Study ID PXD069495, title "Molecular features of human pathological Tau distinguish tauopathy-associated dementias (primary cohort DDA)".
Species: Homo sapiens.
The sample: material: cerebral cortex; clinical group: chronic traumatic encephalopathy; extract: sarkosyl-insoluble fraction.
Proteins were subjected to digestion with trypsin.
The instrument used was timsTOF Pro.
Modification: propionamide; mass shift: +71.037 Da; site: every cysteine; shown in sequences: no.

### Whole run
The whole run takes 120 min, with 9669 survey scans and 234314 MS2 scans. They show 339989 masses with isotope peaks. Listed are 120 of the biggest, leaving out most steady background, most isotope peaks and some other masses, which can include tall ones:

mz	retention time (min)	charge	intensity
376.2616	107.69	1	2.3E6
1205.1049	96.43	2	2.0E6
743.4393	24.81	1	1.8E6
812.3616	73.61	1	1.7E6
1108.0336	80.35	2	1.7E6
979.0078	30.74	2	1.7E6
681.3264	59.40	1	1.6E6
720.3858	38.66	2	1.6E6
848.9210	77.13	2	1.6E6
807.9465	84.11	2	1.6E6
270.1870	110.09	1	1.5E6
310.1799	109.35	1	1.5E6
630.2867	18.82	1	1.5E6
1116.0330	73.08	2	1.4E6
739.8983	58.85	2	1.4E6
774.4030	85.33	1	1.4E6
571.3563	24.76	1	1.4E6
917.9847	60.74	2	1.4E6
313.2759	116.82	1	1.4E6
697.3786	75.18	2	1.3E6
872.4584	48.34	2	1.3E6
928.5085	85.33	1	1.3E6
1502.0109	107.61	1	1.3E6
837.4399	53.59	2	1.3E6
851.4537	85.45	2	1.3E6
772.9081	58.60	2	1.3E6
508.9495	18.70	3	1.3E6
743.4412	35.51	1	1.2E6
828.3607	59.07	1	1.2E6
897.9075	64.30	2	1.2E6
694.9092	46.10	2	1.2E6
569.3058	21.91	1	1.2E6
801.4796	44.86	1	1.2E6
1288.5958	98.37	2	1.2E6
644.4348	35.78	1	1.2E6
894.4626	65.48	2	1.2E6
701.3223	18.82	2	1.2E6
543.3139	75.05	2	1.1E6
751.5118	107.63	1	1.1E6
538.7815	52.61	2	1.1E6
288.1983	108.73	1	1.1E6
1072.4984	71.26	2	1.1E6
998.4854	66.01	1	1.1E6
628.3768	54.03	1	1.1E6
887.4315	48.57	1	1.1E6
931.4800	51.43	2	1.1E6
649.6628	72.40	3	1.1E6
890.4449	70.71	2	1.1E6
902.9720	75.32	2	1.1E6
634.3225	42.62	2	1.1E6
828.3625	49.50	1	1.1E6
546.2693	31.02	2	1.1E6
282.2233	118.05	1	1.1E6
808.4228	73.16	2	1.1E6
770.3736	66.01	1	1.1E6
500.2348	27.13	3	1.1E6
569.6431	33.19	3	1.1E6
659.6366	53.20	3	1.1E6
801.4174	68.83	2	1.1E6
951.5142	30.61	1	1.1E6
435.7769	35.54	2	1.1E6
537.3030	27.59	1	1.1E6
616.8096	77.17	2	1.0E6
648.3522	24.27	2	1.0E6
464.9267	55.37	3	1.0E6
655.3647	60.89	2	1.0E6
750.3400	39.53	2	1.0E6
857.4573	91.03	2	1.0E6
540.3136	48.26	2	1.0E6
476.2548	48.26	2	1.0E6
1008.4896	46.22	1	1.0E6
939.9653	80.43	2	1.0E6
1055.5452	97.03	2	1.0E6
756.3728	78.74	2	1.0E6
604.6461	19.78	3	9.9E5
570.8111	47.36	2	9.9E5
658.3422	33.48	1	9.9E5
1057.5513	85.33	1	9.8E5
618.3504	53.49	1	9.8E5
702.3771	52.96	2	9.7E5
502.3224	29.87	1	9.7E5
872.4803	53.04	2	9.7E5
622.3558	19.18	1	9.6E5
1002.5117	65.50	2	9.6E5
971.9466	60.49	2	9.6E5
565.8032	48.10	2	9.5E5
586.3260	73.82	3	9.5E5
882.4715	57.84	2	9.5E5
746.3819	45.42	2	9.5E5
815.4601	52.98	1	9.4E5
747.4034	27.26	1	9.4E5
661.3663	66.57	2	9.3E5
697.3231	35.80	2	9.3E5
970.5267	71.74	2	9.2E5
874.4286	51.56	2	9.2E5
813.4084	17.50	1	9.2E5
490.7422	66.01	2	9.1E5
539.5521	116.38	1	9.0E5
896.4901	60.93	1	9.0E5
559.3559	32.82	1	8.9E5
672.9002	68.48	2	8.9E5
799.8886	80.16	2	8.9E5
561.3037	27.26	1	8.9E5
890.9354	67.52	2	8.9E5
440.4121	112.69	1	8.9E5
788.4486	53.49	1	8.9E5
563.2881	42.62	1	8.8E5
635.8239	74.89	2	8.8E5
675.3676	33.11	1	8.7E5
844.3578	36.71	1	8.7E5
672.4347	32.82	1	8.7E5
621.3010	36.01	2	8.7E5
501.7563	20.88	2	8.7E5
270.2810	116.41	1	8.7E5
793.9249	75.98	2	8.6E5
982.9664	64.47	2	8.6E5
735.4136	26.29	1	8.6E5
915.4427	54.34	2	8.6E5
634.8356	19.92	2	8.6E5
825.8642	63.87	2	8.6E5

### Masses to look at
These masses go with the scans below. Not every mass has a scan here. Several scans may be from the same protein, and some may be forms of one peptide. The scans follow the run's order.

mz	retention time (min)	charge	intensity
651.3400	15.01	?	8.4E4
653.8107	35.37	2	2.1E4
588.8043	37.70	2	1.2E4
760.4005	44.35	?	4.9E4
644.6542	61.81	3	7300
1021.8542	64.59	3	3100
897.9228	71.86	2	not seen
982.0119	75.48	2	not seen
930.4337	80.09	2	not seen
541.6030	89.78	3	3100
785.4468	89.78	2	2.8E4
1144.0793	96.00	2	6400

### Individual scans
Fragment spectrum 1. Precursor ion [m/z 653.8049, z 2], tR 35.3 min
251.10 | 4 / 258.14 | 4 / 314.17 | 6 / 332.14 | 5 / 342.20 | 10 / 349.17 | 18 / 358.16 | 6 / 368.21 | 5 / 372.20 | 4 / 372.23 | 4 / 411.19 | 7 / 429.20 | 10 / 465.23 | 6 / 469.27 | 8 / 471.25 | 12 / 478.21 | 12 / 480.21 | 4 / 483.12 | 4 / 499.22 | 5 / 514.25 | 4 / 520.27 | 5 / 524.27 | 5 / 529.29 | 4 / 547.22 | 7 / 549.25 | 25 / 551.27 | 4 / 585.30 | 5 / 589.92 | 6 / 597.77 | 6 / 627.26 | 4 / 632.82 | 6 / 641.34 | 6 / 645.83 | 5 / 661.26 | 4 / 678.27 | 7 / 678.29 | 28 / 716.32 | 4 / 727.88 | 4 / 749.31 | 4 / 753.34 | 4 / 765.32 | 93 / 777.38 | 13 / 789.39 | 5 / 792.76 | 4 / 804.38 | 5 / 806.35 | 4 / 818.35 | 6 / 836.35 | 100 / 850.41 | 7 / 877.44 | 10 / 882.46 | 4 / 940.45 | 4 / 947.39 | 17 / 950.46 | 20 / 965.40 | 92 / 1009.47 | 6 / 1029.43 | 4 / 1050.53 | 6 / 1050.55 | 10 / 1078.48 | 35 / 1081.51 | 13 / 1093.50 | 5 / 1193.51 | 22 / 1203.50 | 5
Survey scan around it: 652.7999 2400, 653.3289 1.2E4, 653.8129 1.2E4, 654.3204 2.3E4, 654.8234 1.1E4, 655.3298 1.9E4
Labelled peaks: 349.17 y2, 478.21 y3, 549.25 y4, 678.29 y5, 765.32 y6, 836.35 y7, 965.40 y8, 1078.48 y9, 1193.51 y10, 342.20 b3, 471.25 b4, 332.14 y2-NH3, 661.26 y5-NH3, 818.35 y7-H2O, 947.39 y8-H2O, 524.27 b5-H2O, 314.17 internal-IEA, 358.16 internal-DIE, 429.20 internal-DIEA
Rank 1: LDIEASEAECR
Reliability: 99%
From: Microtubule-actin cross-linking factor 1, isoforms 1/2/3/4/5 (MACF1, Q9UPN3)

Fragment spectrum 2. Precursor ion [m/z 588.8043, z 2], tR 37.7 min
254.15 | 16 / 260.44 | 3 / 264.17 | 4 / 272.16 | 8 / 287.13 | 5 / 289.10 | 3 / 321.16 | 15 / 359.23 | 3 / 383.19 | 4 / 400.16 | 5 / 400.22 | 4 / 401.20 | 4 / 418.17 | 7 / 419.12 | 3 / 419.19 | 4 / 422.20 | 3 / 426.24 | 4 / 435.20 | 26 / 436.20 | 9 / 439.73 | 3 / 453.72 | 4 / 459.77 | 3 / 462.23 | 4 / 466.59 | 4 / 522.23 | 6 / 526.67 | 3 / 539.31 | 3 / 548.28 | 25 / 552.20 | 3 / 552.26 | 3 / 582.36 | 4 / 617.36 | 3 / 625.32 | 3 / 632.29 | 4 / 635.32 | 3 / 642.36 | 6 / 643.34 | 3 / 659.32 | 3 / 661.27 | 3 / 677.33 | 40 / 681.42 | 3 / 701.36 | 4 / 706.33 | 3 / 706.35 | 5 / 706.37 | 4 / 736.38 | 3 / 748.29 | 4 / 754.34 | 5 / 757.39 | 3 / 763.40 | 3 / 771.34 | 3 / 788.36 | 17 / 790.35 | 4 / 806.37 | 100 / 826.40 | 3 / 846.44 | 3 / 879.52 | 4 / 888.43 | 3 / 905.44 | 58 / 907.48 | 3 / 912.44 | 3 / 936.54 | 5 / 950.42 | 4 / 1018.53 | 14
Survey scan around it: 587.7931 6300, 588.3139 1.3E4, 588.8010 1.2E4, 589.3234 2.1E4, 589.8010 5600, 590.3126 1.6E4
Labelled peaks: 321.16 y2, 435.20 y3, 548.28 y4, 677.33 y5, 806.37 y6, 905.44 y7, 1018.53 y8, 272.16 b3, 418.17 y3-NH3, 659.32 y5-H2O, 788.36 y6-H2O, 254.15 b3-H2O, 289.10 internal-NC
Rank 1: GTLVEEINCK
Reliability: 99%
From: Microtubule-actin cross-linking factor 1, isoforms 1/2/3/4/5 (MACF1, Q9UPN3)

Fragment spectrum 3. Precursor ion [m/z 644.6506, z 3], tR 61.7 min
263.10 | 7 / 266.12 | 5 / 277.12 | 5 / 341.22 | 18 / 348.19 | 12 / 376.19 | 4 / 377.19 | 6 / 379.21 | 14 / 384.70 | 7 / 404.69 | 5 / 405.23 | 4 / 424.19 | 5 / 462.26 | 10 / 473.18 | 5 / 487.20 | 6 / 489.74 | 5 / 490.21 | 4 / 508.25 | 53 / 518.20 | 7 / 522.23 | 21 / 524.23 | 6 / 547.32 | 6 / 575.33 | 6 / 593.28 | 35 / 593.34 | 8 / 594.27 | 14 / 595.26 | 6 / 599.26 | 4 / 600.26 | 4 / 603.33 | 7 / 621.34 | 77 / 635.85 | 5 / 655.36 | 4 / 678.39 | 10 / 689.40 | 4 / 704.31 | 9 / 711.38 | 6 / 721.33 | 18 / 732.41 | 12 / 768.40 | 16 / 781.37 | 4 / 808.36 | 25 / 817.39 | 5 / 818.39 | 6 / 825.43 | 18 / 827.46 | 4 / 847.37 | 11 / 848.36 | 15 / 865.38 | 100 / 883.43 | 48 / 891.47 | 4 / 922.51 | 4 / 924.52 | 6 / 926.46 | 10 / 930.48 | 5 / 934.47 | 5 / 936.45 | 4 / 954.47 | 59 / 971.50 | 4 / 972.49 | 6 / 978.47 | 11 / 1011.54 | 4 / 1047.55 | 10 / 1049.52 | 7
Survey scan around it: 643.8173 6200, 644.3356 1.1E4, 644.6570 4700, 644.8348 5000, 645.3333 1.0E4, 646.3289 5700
Labelled peaks: 348.19 y3, 522.23 y4, 593.28 y5, 721.33 y6, 808.36 y7, 404.69 y7^2, 865.38 y8, 978.47 y9, 489.74 y9^2, 266.12 b2, 379.21 b3, 508.25 b4, 621.34 b5, 768.40 b6, 384.70 b6^2, 883.43 b7, 954.47 b8, 704.31 y6-NH3, 847.37 y8-H2O, 848.36 y8-NH3, 424.19 y8-H2O^2, 603.33 b5-H2O, 936.45 b8-H2O, 593.34 a5, 263.10 internal-FD, 376.19 internal-IFD
Rank 1: HQLEIFDALGSQACSNK
Reliability: 99%
From: Microtubule-actin cross-linking factor 1, isoforms 1/2/3/4/5 (MACF1, Q9UPN3)

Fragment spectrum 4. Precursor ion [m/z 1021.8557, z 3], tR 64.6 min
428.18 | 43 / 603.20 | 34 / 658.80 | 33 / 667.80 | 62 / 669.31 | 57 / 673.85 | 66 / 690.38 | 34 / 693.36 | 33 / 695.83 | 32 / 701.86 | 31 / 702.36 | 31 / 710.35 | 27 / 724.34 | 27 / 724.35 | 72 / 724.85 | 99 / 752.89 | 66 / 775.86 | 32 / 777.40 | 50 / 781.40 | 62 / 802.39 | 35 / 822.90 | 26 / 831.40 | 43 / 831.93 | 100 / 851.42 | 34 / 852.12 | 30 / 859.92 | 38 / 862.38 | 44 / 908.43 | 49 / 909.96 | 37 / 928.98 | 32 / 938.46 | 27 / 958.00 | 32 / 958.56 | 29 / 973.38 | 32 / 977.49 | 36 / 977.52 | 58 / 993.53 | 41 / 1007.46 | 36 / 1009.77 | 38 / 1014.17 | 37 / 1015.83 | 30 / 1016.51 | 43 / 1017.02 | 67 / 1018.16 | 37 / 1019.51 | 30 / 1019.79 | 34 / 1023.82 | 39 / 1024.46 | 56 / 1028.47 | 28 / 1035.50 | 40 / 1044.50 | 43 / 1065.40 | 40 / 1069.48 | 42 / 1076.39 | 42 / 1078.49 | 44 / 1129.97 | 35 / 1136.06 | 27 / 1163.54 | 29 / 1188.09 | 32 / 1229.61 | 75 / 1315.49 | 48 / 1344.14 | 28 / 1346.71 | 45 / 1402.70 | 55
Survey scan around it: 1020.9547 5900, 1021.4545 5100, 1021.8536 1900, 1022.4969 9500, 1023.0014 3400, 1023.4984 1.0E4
Labelled peaks: 690.38 y6, 777.40 y7, 977.52 y9, 1402.70 y14, 701.86 y14^2, 958.00 y19^2, 993.53 y20^2, 1007.46 b8, 1078.49 b9, 667.80 b12^2, 724.35 b13^2, 831.40 b15^2, 859.92 b16^2, 693.36 y14-NH3^2, 658.80 b12-H2O^2, 822.90 b15-NH3^2, 851.42 b16-NH3^2, 1035.50 b20-NH3^2, 1229.61 b24-NH3^2, 1015.83 prec-H2O^3, 702.36 y14^2+i, 724.85 b13^2+i
Rank 1: QQHEQLNEAAQGILTGPGDVSLSTSQVQK
Reliability: 90%
From: Microtubule-actin cross-linking factor 1, isoforms 1/2/3/4/5 (MACF1, Q9UPN3)

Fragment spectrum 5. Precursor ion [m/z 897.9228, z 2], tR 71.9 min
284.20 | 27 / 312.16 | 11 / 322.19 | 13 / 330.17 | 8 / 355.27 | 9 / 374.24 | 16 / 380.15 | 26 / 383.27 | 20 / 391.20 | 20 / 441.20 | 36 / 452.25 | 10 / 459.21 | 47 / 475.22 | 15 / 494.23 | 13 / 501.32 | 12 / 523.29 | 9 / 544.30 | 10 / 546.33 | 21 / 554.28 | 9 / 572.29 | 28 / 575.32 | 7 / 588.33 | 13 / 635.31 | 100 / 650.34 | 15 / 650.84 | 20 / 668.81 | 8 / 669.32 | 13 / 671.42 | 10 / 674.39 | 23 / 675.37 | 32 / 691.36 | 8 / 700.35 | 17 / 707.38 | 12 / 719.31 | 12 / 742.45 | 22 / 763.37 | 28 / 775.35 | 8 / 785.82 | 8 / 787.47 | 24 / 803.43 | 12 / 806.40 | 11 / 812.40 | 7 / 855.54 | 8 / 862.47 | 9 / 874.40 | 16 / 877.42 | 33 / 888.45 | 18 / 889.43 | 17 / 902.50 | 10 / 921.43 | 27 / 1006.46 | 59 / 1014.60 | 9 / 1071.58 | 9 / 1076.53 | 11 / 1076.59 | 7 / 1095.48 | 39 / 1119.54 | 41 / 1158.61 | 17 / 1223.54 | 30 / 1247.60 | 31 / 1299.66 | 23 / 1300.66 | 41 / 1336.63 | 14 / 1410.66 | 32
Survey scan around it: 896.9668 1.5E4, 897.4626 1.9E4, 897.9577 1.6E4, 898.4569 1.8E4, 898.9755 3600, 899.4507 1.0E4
Labelled peaks: 374.24 y3, 588.33 y5, 806.40 y7, 921.43 y8, 1095.48 y9, 1223.54 y10, 1336.63 y11, 668.81 y11^2, 330.17 b3, 459.21 b4, 572.29 b5, 700.35 b6, 874.40 b7, 775.35 y13-NH3^2, 312.16 b3-H2O, 441.20 b4-H2O, 554.28 b5-H2O, 544.30 a5
Rank 1: DLTEIQCDMSDVNLK
Reliability: 99%
From: Microtubule-actin cross-linking factor 1, isoforms 1/2/3/4/5 (MACF1, Q9UPN3)
Likely also present: GLIVYQLENQPSEFR (2+), giving 284.20 b3, 383.27 b4, 546.33 b5, 635.31 y5, 674.39 b6, 763.37 y6, 787.47 b7, 877.42 y7, 1006.46 y8, 1119.54 y9, 1158.61 b10, 1247.60 y10, 1410.66 y11

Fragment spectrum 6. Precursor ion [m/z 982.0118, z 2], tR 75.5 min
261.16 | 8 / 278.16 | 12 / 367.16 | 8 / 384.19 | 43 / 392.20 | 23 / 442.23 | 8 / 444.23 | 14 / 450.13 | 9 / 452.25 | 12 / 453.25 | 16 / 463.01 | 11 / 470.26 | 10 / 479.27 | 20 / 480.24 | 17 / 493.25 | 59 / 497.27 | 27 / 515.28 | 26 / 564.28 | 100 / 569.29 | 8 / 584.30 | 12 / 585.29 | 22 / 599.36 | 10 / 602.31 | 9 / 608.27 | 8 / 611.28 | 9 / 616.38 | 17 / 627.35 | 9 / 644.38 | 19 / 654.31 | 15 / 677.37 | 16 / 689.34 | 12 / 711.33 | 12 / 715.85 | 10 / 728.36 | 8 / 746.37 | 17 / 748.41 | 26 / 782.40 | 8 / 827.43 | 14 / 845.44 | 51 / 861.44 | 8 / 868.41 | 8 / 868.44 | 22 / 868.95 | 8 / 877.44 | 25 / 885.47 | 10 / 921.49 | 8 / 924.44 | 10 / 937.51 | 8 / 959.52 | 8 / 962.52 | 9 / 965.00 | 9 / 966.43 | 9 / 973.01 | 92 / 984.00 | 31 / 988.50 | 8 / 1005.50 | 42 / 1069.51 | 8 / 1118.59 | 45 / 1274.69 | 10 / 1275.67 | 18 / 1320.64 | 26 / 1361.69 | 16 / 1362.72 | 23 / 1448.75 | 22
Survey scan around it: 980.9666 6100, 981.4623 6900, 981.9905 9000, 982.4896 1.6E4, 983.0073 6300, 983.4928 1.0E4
Labelled peaks: 278.16 y2, 392.20 y3, 493.25 y4, 564.28 y5, 677.37 y6, 748.41 y7, 877.44 y8, 1005.50 y9, 1118.59 y10, 1274.69 y12, 1361.69 y13, 1448.75 y14, 868.44 y17^2, 515.28 b5, 602.31 b6, 689.34 b7, 746.37 b8, 845.44 b9, 384.19 b4-H2O, 497.27 b5-H2O, 584.30 b6-H2O, 585.29 b6-NH3, 728.36 b8-H2O, 827.43 b9-H2O, 973.01 prec-H2O^2, 442.23 internal-IQEA, 470.26 internal-VIQE
Rank 1: QVSSLSSGVIQEALATNMK
Reliability: 99%
From: Microtubule-actin cross-linking factor 1, isoforms 1/2/3/4/5 (MACF1, Q9UPN3)

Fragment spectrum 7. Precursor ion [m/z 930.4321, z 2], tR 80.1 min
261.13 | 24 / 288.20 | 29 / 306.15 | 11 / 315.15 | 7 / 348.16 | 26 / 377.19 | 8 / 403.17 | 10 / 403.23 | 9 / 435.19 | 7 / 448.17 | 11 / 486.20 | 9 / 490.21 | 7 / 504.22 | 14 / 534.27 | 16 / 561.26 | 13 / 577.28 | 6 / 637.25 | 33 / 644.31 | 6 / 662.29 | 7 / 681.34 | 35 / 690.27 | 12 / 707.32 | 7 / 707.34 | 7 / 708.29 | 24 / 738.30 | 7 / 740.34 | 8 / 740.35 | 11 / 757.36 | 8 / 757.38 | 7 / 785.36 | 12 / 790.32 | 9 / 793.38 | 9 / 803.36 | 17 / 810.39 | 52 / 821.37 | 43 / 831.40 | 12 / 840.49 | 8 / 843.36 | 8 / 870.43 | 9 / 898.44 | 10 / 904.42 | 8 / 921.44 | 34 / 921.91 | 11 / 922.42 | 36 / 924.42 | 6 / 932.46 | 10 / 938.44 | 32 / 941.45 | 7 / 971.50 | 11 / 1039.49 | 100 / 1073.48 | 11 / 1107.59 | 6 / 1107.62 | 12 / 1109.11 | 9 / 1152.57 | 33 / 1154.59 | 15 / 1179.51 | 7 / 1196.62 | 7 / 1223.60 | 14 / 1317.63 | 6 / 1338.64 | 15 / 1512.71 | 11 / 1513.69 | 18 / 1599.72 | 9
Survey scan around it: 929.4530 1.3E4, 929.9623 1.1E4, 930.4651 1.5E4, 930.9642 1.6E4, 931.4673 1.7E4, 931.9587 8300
Labelled peaks: 288.20 y2, 403.23 y3, 534.27 y4, 681.34 y5, 810.39 y6, 938.44 y7, 1039.49 y8, 1152.57 y9, 1223.60 y10, 1338.64 y11, 1512.71 y13, 1599.72 y14, 261.13 b2, 348.16 b3, 435.19 b4, 637.25 b6, 708.29 b7, 821.37 b8, 922.42 b9, 1179.51 b11, 504.22 b5-H2O, 690.27 b7-H2O, 757.38 b8-CH4SO, 803.36 b8-H2O, 904.42 b9-H2O, 793.38 a8, 921.44 prec-H2O^2, 921.91 prec-NH3^2
Rank 1: M(+15.99)LSSSDAITQEFMDLR
Reliability: 99%
From: Microtubule-actin cross-linking factor 1, isoforms 1/2/3/4/5 (MACF1, Q9UPN3)

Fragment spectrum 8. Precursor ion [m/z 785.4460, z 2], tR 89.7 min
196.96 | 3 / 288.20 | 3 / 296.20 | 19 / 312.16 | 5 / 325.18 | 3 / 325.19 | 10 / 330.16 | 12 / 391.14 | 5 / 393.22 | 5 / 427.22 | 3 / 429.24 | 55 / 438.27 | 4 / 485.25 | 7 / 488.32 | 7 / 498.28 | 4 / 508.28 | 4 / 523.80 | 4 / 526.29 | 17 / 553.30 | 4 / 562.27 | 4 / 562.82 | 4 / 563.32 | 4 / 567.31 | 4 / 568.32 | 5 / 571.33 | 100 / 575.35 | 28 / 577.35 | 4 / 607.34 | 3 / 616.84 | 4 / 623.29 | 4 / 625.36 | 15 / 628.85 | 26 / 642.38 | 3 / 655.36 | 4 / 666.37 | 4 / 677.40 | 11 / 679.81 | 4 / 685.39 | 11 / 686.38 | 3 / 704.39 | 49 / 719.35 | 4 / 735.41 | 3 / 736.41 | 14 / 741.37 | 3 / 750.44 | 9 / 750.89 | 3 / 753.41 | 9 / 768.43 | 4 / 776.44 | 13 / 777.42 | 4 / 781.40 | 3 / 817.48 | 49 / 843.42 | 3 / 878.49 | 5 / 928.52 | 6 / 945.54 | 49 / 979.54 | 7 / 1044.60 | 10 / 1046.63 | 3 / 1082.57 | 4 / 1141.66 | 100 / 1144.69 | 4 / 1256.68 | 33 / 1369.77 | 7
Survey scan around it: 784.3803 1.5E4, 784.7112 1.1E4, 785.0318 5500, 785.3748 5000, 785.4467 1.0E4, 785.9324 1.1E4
Labelled peaks: 288.20 y2, 488.32 y4, 575.35 y5, 704.39 y6, 817.48 y7, 945.54 y8, 1044.60 y9, 1141.66 y10, 571.33 y10^2, 1256.68 y11, 628.85 y11^2, 1369.77 y12, 685.39 y12^2, 429.24 b4, 526.29 b5, 625.36 b6, 753.41 b7, 1082.57 b10, 686.38 y6-H2O, 562.82 y10-NH3^2, 296.20 b3-H2O, 508.28 b5-H2O, 607.34 b6-H2O, 735.41 b7-H2O, 776.44 prec-H2O^2, 312.16 internal-DPV, 325.19 internal-PVQ, 330.16 internal-TLD, 427.22 internal-TLDP, 438.27 internal-PVQL, 567.31 internal-PVQLE
Rank 1: VTLDPVQLESSLLR
Reliability: 99%
From: Microtubule-actin cross-linking factor 1, isoforms 1/2/3/4/5 (MACF1, Q9UPN3)

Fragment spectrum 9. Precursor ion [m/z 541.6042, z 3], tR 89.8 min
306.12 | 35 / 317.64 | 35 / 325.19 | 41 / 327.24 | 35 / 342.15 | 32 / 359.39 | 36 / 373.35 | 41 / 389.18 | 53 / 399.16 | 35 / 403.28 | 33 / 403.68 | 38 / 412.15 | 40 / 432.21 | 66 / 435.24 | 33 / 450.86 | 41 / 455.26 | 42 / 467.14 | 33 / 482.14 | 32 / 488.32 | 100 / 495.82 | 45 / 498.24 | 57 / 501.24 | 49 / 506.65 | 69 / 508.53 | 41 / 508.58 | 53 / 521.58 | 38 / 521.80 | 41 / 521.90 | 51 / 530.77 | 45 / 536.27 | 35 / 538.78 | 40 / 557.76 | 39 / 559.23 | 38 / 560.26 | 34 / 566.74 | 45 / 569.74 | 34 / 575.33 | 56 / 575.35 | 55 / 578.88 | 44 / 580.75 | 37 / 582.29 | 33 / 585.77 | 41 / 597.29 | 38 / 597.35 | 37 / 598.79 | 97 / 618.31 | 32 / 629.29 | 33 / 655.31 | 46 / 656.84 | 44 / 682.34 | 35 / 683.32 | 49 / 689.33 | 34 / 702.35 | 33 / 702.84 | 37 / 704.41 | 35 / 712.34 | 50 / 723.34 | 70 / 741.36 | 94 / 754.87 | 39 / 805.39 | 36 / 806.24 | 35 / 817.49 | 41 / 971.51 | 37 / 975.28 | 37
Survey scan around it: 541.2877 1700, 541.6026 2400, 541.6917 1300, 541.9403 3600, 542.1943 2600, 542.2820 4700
Labelled peaks: 488.32 y4, 575.35 y5, 817.49 y7, 655.31 y11^2, 508.58 y13^3, 482.14 b4, 702.84 y12-H2O^2
Rank 1: VTLDPVQLESSLLR with an iron(III) ion in place of three protons (+52.911 Da) (unlocalised)
Reliability: 40%
Close rivals: something unlisted, 60%
From: Microtubule-actin cross-linking factor 1, isoforms 1/2/3/4/5 (MACF1, Q9UPN3), if the peptide is right

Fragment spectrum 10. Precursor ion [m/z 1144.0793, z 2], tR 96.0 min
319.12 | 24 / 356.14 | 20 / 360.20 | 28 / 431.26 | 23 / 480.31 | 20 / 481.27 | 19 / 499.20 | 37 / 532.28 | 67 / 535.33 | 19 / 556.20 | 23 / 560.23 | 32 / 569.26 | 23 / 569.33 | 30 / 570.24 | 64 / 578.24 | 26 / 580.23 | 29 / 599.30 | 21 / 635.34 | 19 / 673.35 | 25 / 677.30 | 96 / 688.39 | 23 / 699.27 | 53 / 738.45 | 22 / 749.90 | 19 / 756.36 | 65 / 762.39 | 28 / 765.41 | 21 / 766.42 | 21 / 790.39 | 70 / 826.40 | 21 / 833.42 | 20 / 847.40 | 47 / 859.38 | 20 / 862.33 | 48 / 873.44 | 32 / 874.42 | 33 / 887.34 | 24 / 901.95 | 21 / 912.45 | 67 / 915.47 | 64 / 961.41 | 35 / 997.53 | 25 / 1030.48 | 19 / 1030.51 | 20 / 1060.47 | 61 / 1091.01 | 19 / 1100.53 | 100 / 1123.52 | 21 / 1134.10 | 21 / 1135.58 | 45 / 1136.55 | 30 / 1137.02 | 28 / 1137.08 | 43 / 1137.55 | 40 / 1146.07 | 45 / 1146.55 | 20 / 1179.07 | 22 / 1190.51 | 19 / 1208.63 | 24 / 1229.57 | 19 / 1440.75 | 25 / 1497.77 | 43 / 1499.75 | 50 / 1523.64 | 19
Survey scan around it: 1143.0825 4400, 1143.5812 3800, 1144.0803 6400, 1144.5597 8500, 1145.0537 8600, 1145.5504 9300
Labelled peaks: 915.47 y8, 1030.48 y9, 1440.75 y13, 1497.77 y14, 578.24 b5, 677.30 b6, 790.39 b7, 847.40 b8, 762.39 a7, 1135.58 prec-NH3^2
Rank 1: ELMM(+15.99)GVLGPLSIDPNMLNAQK
Reliability: 70%
Close rivals: ELM(+15.99)MGVLGPLSIDPNMLNAQK, 20%
Too few site-determining ions to place the modification firmly.
From: Microtubule-actin cross-linking factor 1, isoforms 1/2/3/4/5 (MACF1, Q9UPN3)

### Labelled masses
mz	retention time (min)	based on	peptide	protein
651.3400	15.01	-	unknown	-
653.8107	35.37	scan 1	LDIEASEAECR	MACF1
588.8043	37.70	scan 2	GTLVEEINCK	MACF1
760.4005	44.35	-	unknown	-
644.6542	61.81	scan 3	HQLEIFDALGSQACSNK	MACF1
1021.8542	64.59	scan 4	QQHEQLNEAAQGILTGPGDVSLSTSQVQK	MACF1
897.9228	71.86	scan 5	DLTEIQCDMSDVNLK	MACF1
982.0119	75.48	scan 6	QVSSLSSGVIQEALATNMK	MACF1
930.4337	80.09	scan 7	M(+15.99)LSSSDAITQEFMDLR	MACF1
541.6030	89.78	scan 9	VTLDPVQLESSLLR, carrying an iron(III) ion in place of three protons (+52.911 Da) at an undetermined site (only a guess)	MACF1, if the peptide is right
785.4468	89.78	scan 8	VTLDPVQLESSLLR	MACF1
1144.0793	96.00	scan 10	ELMM(+15.99)GVLGPLSIDPNMLNAQK (site uncertain)	MACF1

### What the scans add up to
- Scans 1, 2, 3, 4, 5, 6, 7, 8 and 10: 9 peptides of Microtubule-actin cross-linking factor 1, isoforms 1/2/3/4/5 (MACF1, Q9UPN3). These scans cover residues 1374-1389, 4139-4157, 4380-4389, 4431-4445, 4597-4617, 4632-4660, 4936-4949, 5036-5052 and 5179-5189 of its 7388 residues. Scan 9 may belong here too.